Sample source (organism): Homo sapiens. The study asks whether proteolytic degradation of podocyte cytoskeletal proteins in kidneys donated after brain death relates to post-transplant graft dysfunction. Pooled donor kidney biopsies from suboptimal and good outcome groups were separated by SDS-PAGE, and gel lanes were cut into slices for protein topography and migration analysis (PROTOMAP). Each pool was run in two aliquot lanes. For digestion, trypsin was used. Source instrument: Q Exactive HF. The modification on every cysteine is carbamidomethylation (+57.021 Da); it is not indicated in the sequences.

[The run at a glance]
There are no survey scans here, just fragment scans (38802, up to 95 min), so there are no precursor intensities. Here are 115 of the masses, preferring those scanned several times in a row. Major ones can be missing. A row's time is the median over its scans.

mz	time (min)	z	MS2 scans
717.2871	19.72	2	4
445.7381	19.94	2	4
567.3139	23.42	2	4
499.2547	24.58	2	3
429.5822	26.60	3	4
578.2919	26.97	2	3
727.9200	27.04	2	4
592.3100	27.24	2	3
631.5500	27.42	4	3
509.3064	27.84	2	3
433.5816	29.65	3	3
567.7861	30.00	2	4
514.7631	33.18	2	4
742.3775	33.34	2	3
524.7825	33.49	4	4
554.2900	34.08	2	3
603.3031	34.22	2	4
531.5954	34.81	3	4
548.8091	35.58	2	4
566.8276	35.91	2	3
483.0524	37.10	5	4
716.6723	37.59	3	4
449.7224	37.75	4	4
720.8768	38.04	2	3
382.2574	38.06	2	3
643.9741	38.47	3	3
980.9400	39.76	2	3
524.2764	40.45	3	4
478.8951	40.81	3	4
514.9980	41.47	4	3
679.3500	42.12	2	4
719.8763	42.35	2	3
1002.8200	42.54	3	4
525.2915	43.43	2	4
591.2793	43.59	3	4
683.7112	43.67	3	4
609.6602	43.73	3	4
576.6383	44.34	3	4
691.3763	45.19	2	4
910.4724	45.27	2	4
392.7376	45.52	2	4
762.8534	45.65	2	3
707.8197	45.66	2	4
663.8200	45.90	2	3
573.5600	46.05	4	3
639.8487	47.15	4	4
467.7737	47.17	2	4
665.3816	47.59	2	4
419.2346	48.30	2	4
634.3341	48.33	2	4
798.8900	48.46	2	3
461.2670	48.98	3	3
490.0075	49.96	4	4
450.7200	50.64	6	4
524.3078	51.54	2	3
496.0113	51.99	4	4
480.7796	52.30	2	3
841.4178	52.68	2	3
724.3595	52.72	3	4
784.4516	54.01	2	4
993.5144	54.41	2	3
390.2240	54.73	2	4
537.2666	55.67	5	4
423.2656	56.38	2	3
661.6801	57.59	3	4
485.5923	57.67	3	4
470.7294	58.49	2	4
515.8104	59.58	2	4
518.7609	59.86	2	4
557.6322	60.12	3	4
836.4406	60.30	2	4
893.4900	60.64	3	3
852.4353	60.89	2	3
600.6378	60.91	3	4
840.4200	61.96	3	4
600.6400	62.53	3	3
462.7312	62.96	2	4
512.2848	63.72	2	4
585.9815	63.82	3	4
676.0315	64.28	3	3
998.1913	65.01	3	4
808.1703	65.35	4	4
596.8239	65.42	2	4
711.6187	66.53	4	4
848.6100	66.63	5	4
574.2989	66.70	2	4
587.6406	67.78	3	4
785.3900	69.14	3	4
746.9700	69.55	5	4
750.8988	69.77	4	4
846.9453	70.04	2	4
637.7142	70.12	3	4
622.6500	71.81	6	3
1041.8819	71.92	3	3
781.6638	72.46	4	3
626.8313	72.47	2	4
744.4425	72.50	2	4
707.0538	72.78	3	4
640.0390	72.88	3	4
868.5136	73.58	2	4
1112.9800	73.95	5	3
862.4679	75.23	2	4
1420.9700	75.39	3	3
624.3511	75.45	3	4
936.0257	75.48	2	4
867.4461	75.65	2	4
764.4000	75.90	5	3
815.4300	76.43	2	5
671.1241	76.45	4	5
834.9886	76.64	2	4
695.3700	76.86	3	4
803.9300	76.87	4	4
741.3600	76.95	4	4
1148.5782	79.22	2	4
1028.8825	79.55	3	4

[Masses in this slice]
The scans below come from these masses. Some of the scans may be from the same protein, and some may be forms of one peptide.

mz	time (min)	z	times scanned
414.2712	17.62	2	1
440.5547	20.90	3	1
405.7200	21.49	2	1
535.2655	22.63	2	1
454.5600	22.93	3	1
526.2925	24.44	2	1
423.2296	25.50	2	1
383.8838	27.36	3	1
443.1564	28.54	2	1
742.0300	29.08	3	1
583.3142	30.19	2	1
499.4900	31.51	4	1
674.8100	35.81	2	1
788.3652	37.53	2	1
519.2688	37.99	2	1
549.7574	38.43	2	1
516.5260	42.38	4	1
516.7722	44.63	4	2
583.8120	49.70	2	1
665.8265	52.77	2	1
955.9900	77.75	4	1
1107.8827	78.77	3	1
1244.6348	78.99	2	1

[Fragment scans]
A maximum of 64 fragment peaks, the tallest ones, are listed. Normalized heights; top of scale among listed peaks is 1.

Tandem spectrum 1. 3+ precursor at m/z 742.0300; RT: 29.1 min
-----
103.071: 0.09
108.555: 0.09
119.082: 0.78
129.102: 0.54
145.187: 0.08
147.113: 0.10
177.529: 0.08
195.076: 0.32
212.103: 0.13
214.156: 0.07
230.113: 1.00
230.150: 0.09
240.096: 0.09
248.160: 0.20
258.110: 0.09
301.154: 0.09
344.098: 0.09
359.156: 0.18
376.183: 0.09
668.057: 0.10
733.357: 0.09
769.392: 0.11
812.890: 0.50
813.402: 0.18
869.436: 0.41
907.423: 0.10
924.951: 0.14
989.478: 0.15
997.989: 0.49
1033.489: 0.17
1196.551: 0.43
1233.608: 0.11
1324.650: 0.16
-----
Ranked matches:
- TQEQISNVKYHEDFEKTK (highly likely)
Protein: Isoform 2 of Nebulette (NEBL, O76041-2)
Fragment matches: y1 = 147.11 | y2 = 248.16 | y8 = 1033.49 | y9 = 1196.55 | y10 = 1324.65 | y12²⁺ = 769.39 | y13²⁺ = 812.89 | y14²⁺ = 869.44 | y16²⁺ = 997.99 | b2 = 230.11 | b3 = 359.16 | y1-H2O = 129.10 | y2-H2O = 230.15 | y15-NH3²⁺ = 924.95 | y16-NH3²⁺ = 989.48 | b2-H2O = 212.10 | internal QE-H2O = 240.10 | internal QE = 258.11

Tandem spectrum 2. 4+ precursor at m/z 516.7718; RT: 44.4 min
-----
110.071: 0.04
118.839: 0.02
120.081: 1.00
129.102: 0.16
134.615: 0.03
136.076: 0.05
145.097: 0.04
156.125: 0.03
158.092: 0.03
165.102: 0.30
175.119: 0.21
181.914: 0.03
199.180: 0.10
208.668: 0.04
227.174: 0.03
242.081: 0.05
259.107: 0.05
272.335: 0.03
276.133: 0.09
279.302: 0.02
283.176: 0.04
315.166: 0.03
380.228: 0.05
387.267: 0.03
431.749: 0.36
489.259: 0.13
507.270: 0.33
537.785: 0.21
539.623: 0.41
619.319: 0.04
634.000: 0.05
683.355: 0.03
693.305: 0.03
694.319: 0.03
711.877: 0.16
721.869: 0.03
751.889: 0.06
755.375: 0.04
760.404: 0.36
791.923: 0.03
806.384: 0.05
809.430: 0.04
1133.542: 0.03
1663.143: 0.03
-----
Ranked matches:
- FQTAPPGKYPN(deam)GFRDVLR (almost certain)
Protein: Mitochondrial carnitine/acylcarnitine carrier protein (SLC25A20, O43772)
Fragment matches: y1 = 175.12 | y3 = 387.27 | y7²⁺ = 431.75 | y8²⁺ = 489.26 | y9²⁺ = 537.79 | y10²⁺ = 619.32 | y11²⁺ = 683.36 | y12²⁺ = 711.88 | y13²⁺ = 760.40 | y13³⁺ = 507.27 | y14³⁺ = 539.62 | b2 = 276.13 | y1-NH3 = 158.09 | y13-NH3²⁺ = 751.89 | b2-NH3 = 259.11 | b8-H2O = 809.43 | internal PGK = 283.18 | internal PPGK = 380.23 | F immonium = 120.08 | Y immonium = 136.08

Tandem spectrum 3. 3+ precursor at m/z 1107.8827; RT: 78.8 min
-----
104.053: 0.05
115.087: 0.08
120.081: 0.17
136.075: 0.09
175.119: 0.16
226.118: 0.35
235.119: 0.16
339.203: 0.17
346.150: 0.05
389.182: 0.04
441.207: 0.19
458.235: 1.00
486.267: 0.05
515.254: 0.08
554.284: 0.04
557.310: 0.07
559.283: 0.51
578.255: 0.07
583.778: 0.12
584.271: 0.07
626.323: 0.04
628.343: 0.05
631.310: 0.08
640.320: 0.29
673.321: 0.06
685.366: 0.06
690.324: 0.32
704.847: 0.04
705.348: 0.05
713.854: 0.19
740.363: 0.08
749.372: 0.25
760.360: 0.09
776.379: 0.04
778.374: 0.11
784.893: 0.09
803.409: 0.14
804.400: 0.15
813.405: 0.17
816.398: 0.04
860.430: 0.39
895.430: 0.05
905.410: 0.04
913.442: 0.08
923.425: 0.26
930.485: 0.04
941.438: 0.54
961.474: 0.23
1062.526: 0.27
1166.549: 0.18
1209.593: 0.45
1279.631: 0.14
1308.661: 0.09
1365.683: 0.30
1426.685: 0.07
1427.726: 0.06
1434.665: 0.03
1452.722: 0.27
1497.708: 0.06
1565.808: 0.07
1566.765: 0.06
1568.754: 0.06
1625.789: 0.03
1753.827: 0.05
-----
Ranked matches:
- HPEDVLSYPQLFAAGMLSGVFTTGIMTPGER (almost certain)
Protein: Mitochondrial carnitine/acylcarnitine carrier protein (SLC25A20, O43772)
Fragment matches: y1 = 175.12 | y4 = 458.24 | y5 = 559.28 | y6 = 690.32 | y7 = 803.41 | y8 = 860.43 | y9 = 961.47 | y10 = 1062.53 | y11 = 1209.59 | y12 = 1308.66 | y13 = 1365.68 | y14 = 1452.72 | y15 = 1565.81 | b2 = 235.12 | b5 = 578.26 | b7 = 778.37 | b8 = 941.44 | b10 = 1166.55 | b10²⁺ = 583.78 | b11 = 1279.63 | b11²⁺ = 640.32 | b12²⁺ = 713.85 | b13²⁺ = 749.37 | b14²⁺ = 784.89 | b15 = 1625.79 | b15²⁺ = 813.41 | y4-NH3 = 441.21 | b3-H2O = 346.15 | b7-H2O = 760.36 | b8-H2O = 923.43 | b11-H2O²⁺ = 631.31 | b12-H2O²⁺ = 704.85 | b13-H2O²⁺ = 740.36 | b14-NH3²⁺ = 776.38 | b15-H2O²⁺ = 804.40 | a8 = 913.44 | internal PQ = 226.12 | internal PQL = 339.20 | internal YPQ = 389.18 | internal PEDVL = 554.28 | internal PQLFA = 557.31 | internal PQLFAA = 628.34 | M immonium = 104.05 | F immonium = 120.08 | Y immonium = 136.08 | b12-H2O²⁺ 13C = 705.35

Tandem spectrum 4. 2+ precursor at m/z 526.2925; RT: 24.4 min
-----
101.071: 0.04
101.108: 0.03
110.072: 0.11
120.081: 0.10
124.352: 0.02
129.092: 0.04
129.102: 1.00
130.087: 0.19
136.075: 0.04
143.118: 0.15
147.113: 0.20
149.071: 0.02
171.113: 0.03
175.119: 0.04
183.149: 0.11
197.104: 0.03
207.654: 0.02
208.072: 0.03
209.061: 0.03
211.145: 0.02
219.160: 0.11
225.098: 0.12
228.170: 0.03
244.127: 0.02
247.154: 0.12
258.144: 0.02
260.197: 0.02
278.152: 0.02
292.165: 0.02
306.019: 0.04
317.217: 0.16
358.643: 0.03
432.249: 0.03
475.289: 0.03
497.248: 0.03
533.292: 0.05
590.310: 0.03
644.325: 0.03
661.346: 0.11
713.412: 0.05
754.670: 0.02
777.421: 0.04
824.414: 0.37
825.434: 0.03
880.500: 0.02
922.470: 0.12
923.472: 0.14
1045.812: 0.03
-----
Ranked matches:
- KVYQTDGLK (almost certain)
Protein: Solute carrier family 25 member 36 (SLC25A36, Q96CQ1)
Fragment matches: y1 = 147.11 | y2 = 260.20 | y3 = 317.22 | y4 = 432.25 | y5 = 533.29 | y6 = 661.35 | y7 = 824.41 | y8 = 923.47 | b2 = 228.17 | y1-H2O = 129.10 | y1-NH3 = 130.09 | y5-H2O²⁺ = 258.14 | y6-NH3 = 644.33 | b2-NH3 = 211.15 | a1 = 101.11 | Q immonium = 101.07 | Y immonium = 136.08

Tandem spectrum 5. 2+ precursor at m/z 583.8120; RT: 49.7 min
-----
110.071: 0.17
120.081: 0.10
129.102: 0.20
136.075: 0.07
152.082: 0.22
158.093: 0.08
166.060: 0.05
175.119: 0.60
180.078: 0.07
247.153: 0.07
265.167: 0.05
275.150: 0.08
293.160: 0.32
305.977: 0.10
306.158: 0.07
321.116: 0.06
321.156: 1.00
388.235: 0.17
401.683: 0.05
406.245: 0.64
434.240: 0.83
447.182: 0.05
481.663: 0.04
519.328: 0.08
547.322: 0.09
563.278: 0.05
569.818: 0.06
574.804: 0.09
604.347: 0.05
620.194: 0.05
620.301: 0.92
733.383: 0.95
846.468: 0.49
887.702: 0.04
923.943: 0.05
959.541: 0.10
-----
Ranked matches:
- FLKTGGETASR (highly likely)
Protein: Tetratricopeptide repeat protein 12 (TTC12, Q9H892)
Fragment matches: y1 = 175.12 | y4 = 434.24 | y5 = 563.28 | y6 = 620.30 | b5 = 547.32 | b6 = 604.35 | b7 = 733.38 | y1-NH3 = 158.09 | a5 = 519.33 | p-H2O²⁺ = 574.80 | F immonium = 120.08

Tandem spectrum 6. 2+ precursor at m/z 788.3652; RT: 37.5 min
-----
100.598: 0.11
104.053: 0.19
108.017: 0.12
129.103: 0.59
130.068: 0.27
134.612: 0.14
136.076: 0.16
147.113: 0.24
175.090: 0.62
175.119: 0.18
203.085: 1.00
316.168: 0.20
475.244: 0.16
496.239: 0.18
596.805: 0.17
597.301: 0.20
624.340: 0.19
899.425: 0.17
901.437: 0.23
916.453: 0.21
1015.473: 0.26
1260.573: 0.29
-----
Ranked matches:
- MALNMNNYKGYEK (almost certain)
Protein: Isoform 2 of Nebulette (NEBL, O76041-2)
Fragment matches: y1 = 147.11 | y4 = 496.24 | y5 = 624.34 | y7 = 901.44 | y8 = 1015.47 | y10 = 1260.57 | b2 = 203.09 | b3 = 316.17 | y1-H2O = 129.10 | a2 = 175.09 | M immonium = 104.05 | Y immonium = 136.08

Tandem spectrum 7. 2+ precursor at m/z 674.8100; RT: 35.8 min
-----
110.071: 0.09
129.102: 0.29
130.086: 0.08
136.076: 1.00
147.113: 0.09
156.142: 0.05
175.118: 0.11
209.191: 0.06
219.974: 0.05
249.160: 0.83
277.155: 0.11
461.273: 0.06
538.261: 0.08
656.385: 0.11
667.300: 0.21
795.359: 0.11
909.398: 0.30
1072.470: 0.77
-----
Ranked matches:
- YIYNQEEYAR (almost certain)
Protein: HLA class II histocompatibility antigen, DR beta 4 chain (HLA-DRB4, P13762)
Fragment matches: y1 = 175.12 | y4 = 538.26 | y5 = 667.30 | y6 = 795.36 | y7 = 909.40 | y8 = 1072.47 | b2 = 277.16 | a2 = 249.16 | Y immonium = 136.08

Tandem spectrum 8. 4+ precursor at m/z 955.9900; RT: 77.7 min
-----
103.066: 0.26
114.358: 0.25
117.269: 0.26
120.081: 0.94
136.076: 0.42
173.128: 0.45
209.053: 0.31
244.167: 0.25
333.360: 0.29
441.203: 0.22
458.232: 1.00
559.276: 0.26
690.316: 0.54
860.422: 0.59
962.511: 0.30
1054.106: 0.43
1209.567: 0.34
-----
Ranked matches:
- LQQKHPEDVLSYPQLFAAGMLSGVFTTGIMTPGER at M+2 (about even)
Protein: Mitochondrial carnitine/acylcarnitine carrier protein (SLC25A20, O43772), if the peptide is right
Fragment matches: y4 = 458.23 | y5 = 559.28 | y6 = 690.32 | y8 = 860.42 | y11 = 1209.57 | y4-NH3 = 441.20 | F immonium = 120.08 | Y immonium = 136.08

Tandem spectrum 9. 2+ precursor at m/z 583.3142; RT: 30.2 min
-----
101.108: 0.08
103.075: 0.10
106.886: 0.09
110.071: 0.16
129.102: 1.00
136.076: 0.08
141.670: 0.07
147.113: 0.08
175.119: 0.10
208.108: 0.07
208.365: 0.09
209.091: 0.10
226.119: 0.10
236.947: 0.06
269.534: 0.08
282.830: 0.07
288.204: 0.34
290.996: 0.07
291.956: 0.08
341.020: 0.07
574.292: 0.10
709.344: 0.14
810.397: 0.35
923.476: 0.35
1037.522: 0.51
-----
Ranked matches:
- KNITYEELR (almost certain)
Protein: OCIA domain-containing protein 1 (OCIAD1, Q9NX40)
Fragment matches: y1 = 175.12 | y2 = 288.20 | y5 = 709.34 | y6 = 810.40 | y7 = 923.48 | y8 = 1037.52 | b2-NH3 = 226.12 | a1 = 101.11 | Y immonium = 136.08

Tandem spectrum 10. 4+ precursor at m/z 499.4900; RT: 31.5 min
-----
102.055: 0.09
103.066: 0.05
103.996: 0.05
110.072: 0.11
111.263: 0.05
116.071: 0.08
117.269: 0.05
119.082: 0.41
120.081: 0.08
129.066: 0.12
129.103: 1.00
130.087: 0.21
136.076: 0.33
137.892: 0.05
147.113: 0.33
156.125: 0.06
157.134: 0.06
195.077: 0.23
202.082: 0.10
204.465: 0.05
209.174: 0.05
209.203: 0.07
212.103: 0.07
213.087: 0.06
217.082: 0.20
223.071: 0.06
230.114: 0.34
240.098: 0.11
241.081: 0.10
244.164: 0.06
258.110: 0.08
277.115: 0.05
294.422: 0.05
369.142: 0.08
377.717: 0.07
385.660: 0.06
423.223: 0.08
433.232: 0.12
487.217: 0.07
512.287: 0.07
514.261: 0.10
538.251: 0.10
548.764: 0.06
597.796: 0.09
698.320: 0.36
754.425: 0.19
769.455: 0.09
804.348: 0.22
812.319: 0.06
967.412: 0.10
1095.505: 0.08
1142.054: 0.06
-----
Compared with scan 1, this peptide measures about 229.14 Da lighter. The peaks in common include scan 1's b2 and y1. Moved by the same mass, divided by the ion's charge: that scan's y8 to 804.35 (y6 here), y9 to 967.41 (y7 here), y10 to 1095.51 (y8 here), y13²⁺ to 698.32 (y11²⁺ here).
Ranked matches:
- TQEQISNVKYHEDFEK (almost certain)
Protein: Isoform 2 of Nebulette (NEBL, O76041-2)
Fragment matches: y1 = 147.11 | y3 = 423.22 | y4 = 538.25 | y6 = 804.35 | y7 = 967.41 | y8 = 1095.51 | y9²⁺ = 597.80 | y11²⁺ = 698.32 | b2 = 230.11 | b4 = 487.22 | y1-H2O = 129.10 | y1-NH3 = 130.09 | b2-H2O = 212.10 | b2-NH3 = 213.09 | E immonium = 102.06 | H immonium = 110.07 | F immonium = 120.08 | Y immonium = 136.08

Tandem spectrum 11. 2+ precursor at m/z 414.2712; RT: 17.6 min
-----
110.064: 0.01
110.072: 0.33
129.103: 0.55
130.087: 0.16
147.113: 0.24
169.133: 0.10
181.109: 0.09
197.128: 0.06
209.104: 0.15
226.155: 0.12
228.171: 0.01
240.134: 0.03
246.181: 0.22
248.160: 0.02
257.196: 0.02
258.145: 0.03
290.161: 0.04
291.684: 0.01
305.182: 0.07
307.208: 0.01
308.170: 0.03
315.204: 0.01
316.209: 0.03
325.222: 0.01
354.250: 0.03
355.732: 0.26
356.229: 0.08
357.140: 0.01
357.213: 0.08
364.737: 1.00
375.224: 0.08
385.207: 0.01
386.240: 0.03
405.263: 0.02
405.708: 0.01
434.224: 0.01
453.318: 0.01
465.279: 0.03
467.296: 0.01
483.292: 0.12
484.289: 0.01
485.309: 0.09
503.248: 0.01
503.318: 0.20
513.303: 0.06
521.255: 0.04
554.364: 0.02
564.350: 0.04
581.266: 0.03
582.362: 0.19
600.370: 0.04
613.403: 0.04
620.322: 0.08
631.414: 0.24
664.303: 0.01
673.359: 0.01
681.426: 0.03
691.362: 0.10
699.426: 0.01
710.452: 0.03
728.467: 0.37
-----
Ranked matches:
- VPKKEVK (almost certain)
Protein: OCIA domain-containing protein 1 (OCIAD1, Q9NX40)
Fragment matches: y1 = 147.11 | y2 = 246.18 | y3 = 375.22 | y4 = 503.32 | y5 = 631.41 | y5²⁺ = 316.21 | y6 = 728.47 | y6²⁺ = 364.74 | b2 = 197.13 | b3 = 325.22 | b4 = 453.32 | b5 = 582.36 | b5²⁺ = 291.68 | b6 = 681.43 | y1-H2O = 129.10 | y1-NH3 = 130.09 | y2-H2O = 228.17 | y3-H2O = 357.21 | y4-H2O = 485.31 | y5-H2O = 613.40 | y6-H2O = 710.45 | y6-H2O²⁺ = 355.73 | b5-H2O = 564.35 | a2 = 169.13 | a5 = 554.36 | p-H2O²⁺ = 405.26 | internal PK = 226.16 | internal KE-H2O = 240.13 | internal KK = 257.20 | internal KE = 258.15 | internal PKK = 354.25 | internal KKE = 386.24 | internal PKKE = 483.29

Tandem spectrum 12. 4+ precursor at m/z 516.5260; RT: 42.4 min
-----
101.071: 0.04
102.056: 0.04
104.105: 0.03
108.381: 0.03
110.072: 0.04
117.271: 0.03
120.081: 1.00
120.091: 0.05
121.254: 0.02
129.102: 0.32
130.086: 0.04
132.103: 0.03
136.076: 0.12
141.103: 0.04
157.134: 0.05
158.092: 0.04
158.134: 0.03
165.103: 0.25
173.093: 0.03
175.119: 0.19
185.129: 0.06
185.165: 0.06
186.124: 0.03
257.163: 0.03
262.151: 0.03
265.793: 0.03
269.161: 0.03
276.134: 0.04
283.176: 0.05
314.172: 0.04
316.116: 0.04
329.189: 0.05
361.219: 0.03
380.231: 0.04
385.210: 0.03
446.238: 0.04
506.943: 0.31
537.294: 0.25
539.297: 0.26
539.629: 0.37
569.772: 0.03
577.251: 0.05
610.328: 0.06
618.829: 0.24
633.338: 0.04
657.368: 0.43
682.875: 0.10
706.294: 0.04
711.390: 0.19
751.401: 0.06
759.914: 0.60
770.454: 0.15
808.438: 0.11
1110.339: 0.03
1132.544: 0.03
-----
Relative to scan 2, the neutral mass is about 0.98 Da lighter. Recurring here: scan 2's b2 and y1. Shifted by that mass, divided by the ion's charge: that scan's y9²⁺ to 537.29, y10²⁺ to 618.83, y11²⁺ to 682.88, y12²⁺ to 711.39, y13²⁺ to 759.91.
Ranked matches:
- FQTAPPGKYPNGFRDVLR (almost certain)
Protein: Mitochondrial carnitine/acylcarnitine carrier protein (SLC25A20, O43772)
Fragment matches: y1 = 175.12 | y6³⁺ = 269.16 | y9²⁺ = 537.29 | y10²⁺ = 618.83 | y11²⁺ = 682.88 | y12²⁺ = 711.39 | y13²⁺ = 759.91 | y13³⁺ = 506.94 | y14²⁺ = 808.44 | y14³⁺ = 539.30 | b2 = 276.13 | y1-NH3 = 158.09 | y13-NH3²⁺ = 751.40 | internal TA = 173.09 | internal GK = 186.12 | internal PGK = 283.18 | internal PPGK = 380.23 | internal PGKY = 446.24 | Q immonium = 101.07 | F immonium = 120.08 | Y immonium = 136.08 | y14³⁺ 13C = 539.63

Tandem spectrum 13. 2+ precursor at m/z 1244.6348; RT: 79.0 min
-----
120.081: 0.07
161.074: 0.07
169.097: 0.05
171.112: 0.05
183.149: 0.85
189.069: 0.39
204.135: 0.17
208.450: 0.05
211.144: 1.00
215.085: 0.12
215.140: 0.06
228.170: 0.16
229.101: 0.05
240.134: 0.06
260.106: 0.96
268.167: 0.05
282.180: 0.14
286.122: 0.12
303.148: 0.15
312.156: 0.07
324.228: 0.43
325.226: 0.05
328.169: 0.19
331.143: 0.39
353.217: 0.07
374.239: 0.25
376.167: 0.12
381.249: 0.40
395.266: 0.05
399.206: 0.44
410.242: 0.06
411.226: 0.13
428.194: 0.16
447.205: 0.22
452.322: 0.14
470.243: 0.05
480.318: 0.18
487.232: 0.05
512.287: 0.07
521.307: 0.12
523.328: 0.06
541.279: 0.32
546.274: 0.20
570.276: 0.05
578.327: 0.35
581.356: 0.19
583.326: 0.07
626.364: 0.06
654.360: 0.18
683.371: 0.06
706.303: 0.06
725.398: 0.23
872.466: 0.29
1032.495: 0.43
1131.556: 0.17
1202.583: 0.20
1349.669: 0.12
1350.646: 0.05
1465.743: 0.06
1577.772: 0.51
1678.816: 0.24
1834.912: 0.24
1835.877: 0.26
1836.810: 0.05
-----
Ranked matches:
- GMAAPIIGVTPMFAVCFFGFGLGK (almost certain)
Protein: Mitochondrial carnitine/acylcarnitine carrier protein (SLC25A20, O43772)
Fragment matches: y2 = 204.14 | y4 = 374.24 | y5 = 521.31 | y6 = 578.33 | y7 = 725.40 | y8 = 872.47 | y9 = 1032.50 | y10 = 1131.56 | y11 = 1202.58 | y12 = 1349.67 | y14 = 1577.77 | y15 = 1678.82 | y17 = 1834.91 | b2 = 189.07 | b3 = 260.11 | b4 = 331.14 | b5 = 428.19 | b6 = 541.28 | b7 = 654.36 | a2 = 161.07 | a4 = 303.15 | internal AP = 169.10 | internal IG = 171.11 | internal PI-CO = 183.15 | internal PI = 211.14 | internal PM = 229.10 | internal AAP = 240.13 | internal API = 282.18 | internal PII = 324.23 | internal AAPI = 353.22 | internal PMF = 376.17 | internal PIIG = 381.25 | internal APII = 395.27 | internal PMFA = 447.21 | internal PIIGV = 480.32 | internal PMFAV = 546.27 | internal PMFAVC = 706.30 | F immonium = 120.08

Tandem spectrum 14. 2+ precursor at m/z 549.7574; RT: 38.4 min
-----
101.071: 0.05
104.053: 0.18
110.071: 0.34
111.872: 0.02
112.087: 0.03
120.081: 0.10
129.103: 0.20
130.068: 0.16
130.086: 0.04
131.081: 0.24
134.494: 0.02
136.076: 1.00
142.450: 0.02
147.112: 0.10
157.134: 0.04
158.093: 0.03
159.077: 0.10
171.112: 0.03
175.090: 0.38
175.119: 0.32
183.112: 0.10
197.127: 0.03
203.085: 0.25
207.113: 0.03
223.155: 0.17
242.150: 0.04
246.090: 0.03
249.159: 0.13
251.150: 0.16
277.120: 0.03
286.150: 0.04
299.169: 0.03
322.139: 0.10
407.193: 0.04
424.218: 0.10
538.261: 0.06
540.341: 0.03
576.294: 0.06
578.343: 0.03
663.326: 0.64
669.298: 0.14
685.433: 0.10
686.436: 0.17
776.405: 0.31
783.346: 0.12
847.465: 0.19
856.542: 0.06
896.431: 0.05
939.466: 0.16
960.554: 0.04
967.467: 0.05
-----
Against scan 6, the neutral mass is about 477.22 Da lighter. The peaks in common include that scan's b2 and y1. Shifted by that mass: that scan's y7 to 424.22 (y3 here), y8 to 538.26 (y4 here), y10 to 783.35 (y6 here).
Ranked matches:
- MALNMNNYK (almost certain)
Protein: Isoform 2 of Nebulette (NEBL, O76041-2)
Fragment matches: y1 = 147.11 | y3 = 424.22 | y4 = 538.26 | y5 = 669.30 | y6 = 783.35 | y7 = 896.43 | y8 = 967.47 | b2 = 203.09 | y1-H2O = 129.10 | y1-NH3 = 130.09 | y3-NH3 = 407.19 | a2 = 175.09 | internal ALN = 299.17 | M immonium = 104.05 | Y immonium = 136.08

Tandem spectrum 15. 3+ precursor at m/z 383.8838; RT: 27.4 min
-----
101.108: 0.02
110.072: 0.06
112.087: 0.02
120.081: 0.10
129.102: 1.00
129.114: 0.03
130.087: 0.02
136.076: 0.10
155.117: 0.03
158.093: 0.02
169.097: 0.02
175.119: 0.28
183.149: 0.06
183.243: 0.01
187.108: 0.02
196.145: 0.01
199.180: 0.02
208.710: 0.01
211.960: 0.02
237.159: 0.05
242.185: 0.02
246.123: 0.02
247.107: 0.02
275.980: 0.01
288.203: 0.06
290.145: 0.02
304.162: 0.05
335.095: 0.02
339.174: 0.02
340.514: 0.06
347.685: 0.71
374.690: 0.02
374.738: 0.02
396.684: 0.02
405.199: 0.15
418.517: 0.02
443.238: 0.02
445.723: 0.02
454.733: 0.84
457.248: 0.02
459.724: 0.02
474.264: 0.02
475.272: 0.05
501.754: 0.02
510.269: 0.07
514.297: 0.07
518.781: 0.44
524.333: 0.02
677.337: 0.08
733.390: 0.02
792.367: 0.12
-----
Ranked matches:
- LKVDSFRER (almost certain)
Protein: Proteasome activator complex subunit 3 (PSME3, P61289)
Fragment matches: y1 = 175.12 | y2 = 304.16 | y5²⁺ = 347.69 | y6²⁺ = 405.20 | y7²⁺ = 454.73 | y8²⁺ = 518.78 | b2 = 242.19 | y1-NH3 = 158.09 | y3-NH3 = 443.24 | y5-NH3 = 677.34 | y5-NH3²⁺ = 339.17 | y6-NH3 = 792.37 | y6-NH3²⁺ = 396.68 | y7-H2O²⁺ = 445.72 | y8-NH3²⁺ = 510.27 | K immonium = 101.11 | R-NH3 immonium = 112.09 | F immonium = 120.08 | R immonium = 129.11

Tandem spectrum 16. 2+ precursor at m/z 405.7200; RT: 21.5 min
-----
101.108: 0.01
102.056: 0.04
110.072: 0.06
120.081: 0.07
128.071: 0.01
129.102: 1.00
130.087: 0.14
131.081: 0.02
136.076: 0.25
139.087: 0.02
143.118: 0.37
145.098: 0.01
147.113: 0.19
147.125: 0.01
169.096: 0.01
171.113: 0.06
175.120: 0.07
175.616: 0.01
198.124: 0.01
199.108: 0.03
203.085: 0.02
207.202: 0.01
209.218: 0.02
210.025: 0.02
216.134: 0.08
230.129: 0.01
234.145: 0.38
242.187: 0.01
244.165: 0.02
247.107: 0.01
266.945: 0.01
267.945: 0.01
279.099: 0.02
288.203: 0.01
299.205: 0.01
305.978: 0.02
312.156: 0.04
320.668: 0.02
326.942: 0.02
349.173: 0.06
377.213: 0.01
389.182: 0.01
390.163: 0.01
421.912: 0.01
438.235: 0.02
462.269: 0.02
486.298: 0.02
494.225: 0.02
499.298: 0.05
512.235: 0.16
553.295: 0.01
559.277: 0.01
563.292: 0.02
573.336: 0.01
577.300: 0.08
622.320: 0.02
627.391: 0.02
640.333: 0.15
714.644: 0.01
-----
Ranked matches:
- GLKYDSK (almost certain)
Protein: Protein C3orf33 (C3orf33, Q6P1S2)
Fragment matches: y1 = 147.11 | y2 = 234.15 | y3 = 349.17 | y4 = 512.24 | y5 = 640.33 | y5²⁺ = 320.67 | y6²⁺ = 377.21 | b2 = 171.11 | b3 = 299.21 | b4 = 462.27 | b5 = 577.30 | y1-H2O = 129.10 | y1-NH3 = 130.09 | y2-H2O = 216.13 | y4-H2O = 494.23 | y5-H2O = 622.32 | y5-NH3²⁺ = 312.16 | a2 = 143.12 | internal LK = 242.19 | internal YD = 279.10 | K immonium = 101.11 | Y immonium = 136.08

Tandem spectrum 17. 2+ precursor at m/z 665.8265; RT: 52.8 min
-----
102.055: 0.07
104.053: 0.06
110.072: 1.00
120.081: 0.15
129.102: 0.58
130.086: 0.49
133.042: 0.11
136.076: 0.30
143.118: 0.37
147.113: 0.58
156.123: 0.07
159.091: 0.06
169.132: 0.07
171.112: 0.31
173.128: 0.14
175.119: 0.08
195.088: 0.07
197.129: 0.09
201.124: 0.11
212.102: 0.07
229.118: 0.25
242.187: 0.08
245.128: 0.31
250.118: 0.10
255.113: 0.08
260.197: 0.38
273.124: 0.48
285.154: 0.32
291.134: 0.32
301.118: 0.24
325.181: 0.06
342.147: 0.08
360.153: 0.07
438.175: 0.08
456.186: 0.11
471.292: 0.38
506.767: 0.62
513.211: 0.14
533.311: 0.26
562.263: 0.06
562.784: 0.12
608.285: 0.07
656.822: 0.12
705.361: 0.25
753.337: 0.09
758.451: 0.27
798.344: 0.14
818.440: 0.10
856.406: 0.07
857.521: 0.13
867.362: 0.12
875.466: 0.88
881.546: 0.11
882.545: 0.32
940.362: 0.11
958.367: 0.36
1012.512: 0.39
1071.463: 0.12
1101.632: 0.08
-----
Ranked matches:
- (ac)-EFHGLGDCIIK (about even)
Protein: ADP/ATP translocase 1 (SLC25A4, P12235), if the peptide is right
Fragment matches: y1 = 147.11 | y2 = 260.20 | y4 = 533.31 | y6 = 705.36 | y7 = 818.44 | y8 = 875.47 | y9 = 1012.51 | y9²⁺ = 506.77 | b3 = 456.19 | b4 = 513.21 | b7 = 798.34 | b8 = 958.37 | b9 = 1071.46 | y1-H2O = 129.10 | y1-NH3 = 130.09 | y2-H2O = 242.19 | b2-H2O = 301.12 | b3-H2O = 438.18 | b5-H2O = 608.29 | b8-H2O = 940.36 | a2 = 291.13 | p-H2O²⁺ = 656.82 | internal GL-CO = 143.12 | internal GL = 171.11 | internal HG = 195.09 | E immonium = 102.06 | H immonium = 110.07 | F immonium = 120.08 | C(cam) immonium = 133.04

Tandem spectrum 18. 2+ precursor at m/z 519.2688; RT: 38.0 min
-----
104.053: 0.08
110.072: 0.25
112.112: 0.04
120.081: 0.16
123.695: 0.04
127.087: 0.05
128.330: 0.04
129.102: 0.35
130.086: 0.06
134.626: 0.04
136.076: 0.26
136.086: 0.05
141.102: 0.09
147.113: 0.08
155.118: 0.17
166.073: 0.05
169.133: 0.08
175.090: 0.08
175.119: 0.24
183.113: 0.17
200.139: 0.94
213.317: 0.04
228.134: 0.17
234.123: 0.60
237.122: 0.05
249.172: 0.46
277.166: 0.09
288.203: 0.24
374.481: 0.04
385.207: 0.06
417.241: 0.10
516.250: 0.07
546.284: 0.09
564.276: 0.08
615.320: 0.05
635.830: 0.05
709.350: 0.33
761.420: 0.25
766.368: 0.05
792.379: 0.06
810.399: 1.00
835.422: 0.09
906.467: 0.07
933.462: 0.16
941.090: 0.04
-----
Relative to scan 9, the neutral mass is about 128.09 Da lighter. Recurring here: scan 9's y1, y2, y5 and y6.
Ranked matches:
- NITYEELR (almost certain)
Protein: OCIA domain-containing protein 1 (OCIAD1, Q9NX40)
Fragment matches: y1 = 175.12 | y2 = 288.20 | y3 = 417.24 | y4 = 546.28 | y5 = 709.35 | y6 = 810.40 | b2 = 228.13 | a2 = 200.14 | Y immonium = 136.08

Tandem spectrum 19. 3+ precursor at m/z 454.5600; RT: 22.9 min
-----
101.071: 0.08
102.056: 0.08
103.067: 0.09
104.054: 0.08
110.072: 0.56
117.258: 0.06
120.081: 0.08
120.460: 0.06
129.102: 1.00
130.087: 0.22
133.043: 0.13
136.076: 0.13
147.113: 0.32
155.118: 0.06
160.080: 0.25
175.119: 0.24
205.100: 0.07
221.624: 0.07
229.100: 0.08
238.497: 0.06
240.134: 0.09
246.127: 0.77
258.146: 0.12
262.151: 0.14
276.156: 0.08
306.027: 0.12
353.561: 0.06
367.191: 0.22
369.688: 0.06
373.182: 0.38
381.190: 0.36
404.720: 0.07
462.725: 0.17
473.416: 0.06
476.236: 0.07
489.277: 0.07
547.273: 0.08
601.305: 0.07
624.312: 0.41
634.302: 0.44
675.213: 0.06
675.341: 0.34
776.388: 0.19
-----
Ranked matches:
- (ac)-RSSPPGHYYQK (more likely than not)
Protein: OCIA domain-containing protein 1 (OCIAD1, Q9NX40), if the peptide is right
Fragment matches: y1 = 147.11 | y4 = 601.31 | y5²⁺ = 369.69 | b3 = 373.18 | b6 = 624.31 | b7²⁺ = 381.19 | b8²⁺ = 462.73 | y1-H2O = 129.10 | y1-NH3 = 130.09 | y2-NH3 = 258.15 | Q immonium = 101.07 | H immonium = 110.07 | Y immonium = 136.08

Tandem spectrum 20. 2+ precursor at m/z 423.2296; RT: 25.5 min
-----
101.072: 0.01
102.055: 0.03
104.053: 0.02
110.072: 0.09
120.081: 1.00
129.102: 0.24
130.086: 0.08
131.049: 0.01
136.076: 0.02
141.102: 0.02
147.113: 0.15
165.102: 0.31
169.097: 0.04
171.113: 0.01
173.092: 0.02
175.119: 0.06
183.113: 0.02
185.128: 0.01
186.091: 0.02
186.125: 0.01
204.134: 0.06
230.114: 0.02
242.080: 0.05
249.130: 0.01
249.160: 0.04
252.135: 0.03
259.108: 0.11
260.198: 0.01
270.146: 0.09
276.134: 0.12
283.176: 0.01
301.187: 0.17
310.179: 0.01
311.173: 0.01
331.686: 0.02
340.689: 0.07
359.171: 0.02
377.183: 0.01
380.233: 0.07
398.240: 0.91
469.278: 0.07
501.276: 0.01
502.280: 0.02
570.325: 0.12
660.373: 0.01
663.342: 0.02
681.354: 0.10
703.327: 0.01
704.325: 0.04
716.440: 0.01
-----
Ranked matches:
- FQTAPPGK (almost certain)
Protein: Mitochondrial carnitine/acylcarnitine carrier protein (SLC25A20, O43772)
Fragment matches: y1 = 147.11 | y2 = 204.13 | y3 = 301.19 | y4 = 398.24 | y5 = 469.28 | y6 = 570.33 | b2 = 276.13 | b3 = 377.18 | y1-H2O = 129.10 | y1-NH3 = 130.09 | y2-H2O = 186.13 | y3-H2O = 283.18 | y7-NH3 = 681.35 | y7-H2O²⁺ = 340.69 | b2-NH3 = 259.11 | b3-H2O = 359.17 | internal AP-CO = 141.10 | internal AP = 169.10 | internal TA = 173.09 | internal QT = 230.11 | internal PPG = 252.14 | internal TAP = 270.15 | Q immonium = 101.07 | F immonium = 120.08

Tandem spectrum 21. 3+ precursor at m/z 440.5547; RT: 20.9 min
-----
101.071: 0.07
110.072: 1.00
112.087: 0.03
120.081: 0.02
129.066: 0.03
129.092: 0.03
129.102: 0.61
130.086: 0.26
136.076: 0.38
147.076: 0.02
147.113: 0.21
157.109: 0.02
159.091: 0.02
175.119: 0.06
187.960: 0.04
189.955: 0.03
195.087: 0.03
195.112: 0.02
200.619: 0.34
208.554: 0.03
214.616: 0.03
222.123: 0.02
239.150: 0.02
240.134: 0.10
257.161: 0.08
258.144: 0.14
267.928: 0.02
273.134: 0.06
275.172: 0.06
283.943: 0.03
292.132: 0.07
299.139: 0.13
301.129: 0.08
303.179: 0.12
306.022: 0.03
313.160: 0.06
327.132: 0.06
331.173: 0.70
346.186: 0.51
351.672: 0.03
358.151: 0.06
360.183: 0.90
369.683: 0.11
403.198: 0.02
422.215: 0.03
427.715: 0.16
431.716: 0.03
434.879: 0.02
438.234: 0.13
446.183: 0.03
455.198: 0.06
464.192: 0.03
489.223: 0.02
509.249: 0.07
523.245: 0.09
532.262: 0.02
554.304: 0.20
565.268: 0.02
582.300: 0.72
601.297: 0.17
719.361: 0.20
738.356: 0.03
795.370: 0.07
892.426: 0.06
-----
Ranked matches:
- RSSPPGHYYQK (almost certain)
Protein: OCIA domain-containing protein 1 (OCIAD1, Q9NX40)
Fragment matches: y1 = 147.11 | y2 = 275.17 | y3 = 438.23 | y4 = 601.30 | y5 = 738.36 | y5²⁺ = 369.68 | y6 = 795.37 | y7 = 892.43 | b3 = 331.17 | b4²⁺ = 214.62 | b6 = 582.30 | b7 = 719.36 | b7²⁺ = 360.18 | b9²⁺ = 523.25 | y1-H2O = 129.10 | y1-NH3 = 130.09 | y2-H2O = 257.16 | y2-NH3 = 258.14 | b3-H2O = 313.16 | b6-NH3 = 565.27 | b7-NH3²⁺ = 351.67 | a3 = 303.18 | a6 = 554.30 | p-NH3³⁺ = 434.88 | internal GH = 195.09 | internal PP = 195.11 | internal HY-CO = 273.13 | internal YY-CO = 299.14 | internal HY = 301.13 | internal YY = 327.13 | internal GHY = 358.15 | internal HYY = 464.19 | Q immonium = 101.07 | H immonium = 110.07 | R-NH3 immonium = 112.09 | Y immonium = 136.08

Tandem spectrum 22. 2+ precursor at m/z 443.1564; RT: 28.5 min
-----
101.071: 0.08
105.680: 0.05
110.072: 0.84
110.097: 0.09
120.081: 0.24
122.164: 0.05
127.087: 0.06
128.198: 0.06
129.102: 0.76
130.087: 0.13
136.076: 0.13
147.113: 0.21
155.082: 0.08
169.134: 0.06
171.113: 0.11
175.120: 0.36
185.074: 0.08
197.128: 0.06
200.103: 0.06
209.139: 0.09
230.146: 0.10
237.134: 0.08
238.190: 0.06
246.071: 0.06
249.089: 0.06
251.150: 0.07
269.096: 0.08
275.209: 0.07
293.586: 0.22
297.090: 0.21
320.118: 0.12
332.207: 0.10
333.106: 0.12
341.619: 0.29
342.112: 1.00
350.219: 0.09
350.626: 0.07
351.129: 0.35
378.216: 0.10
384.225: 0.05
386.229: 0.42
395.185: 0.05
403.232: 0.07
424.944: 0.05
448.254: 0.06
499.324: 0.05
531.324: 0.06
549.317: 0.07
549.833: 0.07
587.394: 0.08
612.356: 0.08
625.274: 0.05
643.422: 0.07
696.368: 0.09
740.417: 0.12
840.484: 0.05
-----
Ranked matches: unidentified

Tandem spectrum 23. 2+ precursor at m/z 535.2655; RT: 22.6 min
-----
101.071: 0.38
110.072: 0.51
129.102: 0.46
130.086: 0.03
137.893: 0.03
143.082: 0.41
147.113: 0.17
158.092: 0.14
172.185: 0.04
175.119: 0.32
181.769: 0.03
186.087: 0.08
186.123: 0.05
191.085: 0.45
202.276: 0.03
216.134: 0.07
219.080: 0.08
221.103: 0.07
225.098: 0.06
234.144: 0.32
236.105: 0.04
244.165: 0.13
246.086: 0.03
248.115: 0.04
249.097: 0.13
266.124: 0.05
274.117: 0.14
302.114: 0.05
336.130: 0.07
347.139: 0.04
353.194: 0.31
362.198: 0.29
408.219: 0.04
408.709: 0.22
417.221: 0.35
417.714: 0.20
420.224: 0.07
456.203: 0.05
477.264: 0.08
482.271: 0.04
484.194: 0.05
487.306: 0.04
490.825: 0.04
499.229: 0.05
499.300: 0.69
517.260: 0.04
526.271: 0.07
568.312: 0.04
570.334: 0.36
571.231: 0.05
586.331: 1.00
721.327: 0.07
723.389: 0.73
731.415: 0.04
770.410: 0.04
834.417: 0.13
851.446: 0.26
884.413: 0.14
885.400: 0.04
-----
Ranked matches:
- SMQHSPNLR (almost certain)
Protein: Isoform 2 of Nebulette (NEBL, O76041-2) (or a close relative)
Fragment matches: y1 = 175.12 | y4 = 499.30 | y5 = 586.33 | y6 = 723.39 | y6²⁺ = 362.20 | y7 = 851.45 | b2 = 219.08 | b3 = 347.14 | b4 = 484.19 | b5 = 571.23 | y1-NH3 = 158.09 | y4-NH3 = 482.27 | y6-H2O²⁺ = 353.19 | y7-NH3 = 834.42 | y7-H2O²⁺ = 417.22 | y7-NH3²⁺ = 417.71 | a2 = 191.09 | a4 = 456.20 | internal HS = 225.10 | internal QH = 266.12 | Q immonium = 101.07 | H immonium = 110.07

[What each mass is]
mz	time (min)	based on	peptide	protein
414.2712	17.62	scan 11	VPKKEVK	OCIAD1
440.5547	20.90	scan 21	RSSPPGHYYQK	OCIAD1
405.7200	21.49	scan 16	GLKYDSK	C3orf33
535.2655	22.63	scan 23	SMQHSPNLR	NEBL (or a close relative)
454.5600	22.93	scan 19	(ac)-RSSPPGHYYQK (uncertain)	OCIAD1, if the peptide is right
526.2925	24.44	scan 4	KVYQTDGLK	SLC25A36
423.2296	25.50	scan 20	FQTAPPGK	SLC25A20
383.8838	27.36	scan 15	LKVDSFRER	PSME3
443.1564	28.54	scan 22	unassigned	-
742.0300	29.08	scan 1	TQEQISNVKYHEDFEKTK	NEBL
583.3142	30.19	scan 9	KNITYEELR	OCIAD1
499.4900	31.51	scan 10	TQEQISNVKYHEDFEK	NEBL
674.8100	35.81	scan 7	YIYNQEEYAR	HLA-DRB4
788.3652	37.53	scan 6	MALNMNNYKGYEK	NEBL
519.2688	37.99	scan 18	NITYEELR	OCIAD1
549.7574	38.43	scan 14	MALNMNNYK	NEBL
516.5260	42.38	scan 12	FQTAPPGKYPNGFRDVLR	SLC25A20
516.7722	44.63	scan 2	FQTAPPGKYPN(deam)GFRDVLR	SLC25A20
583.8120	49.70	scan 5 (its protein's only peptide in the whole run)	FLKTGGETASR	TTC12 (rests on one peptide)
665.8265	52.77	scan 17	(ac)-EFHGLGDCIIK (uncertain)	SLC25A4, if the peptide is right
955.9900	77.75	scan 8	LQQKHPEDVLSYPQLFAAGMLSGVFTTGIMTPGER at M+2 (uncertain)	SLC25A20, if the peptide is right
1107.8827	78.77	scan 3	HPEDVLSYPQLFAAGMLSGVFTTGIMTPGER	SLC25A20
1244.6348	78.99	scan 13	GMAAPIIGVTPMFAVCFFGFGLGK	SLC25A20

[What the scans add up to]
- Scans 1, 6, 10, 14 and 23: 5 peptides of Isoform 2 of Nebulette (NEBL, O76041-2). These scans cover residues 37-49, 113-130 and 205-213 of its 270 residues. 1 of the peptides could also come from a close relative.
- Scans 2, 3, 12, 13 and 20: 4 peptides of Mitochondrial carnitine/acylcarnitine carrier protein (SLC25A20, O43772). These scans cover residues 74-97, 103-133 and 237-254 of its 301 residues. Scan 8 may belong here too.
- Scans 9, 11, 18 and 21: 4 peptides of OCIA domain-containing protein 1 (OCIAD1, Q9NX40). These scans cover residues 121-131, 195-203 and 229-235 of its 245 residues. Scan 19 may belong here too.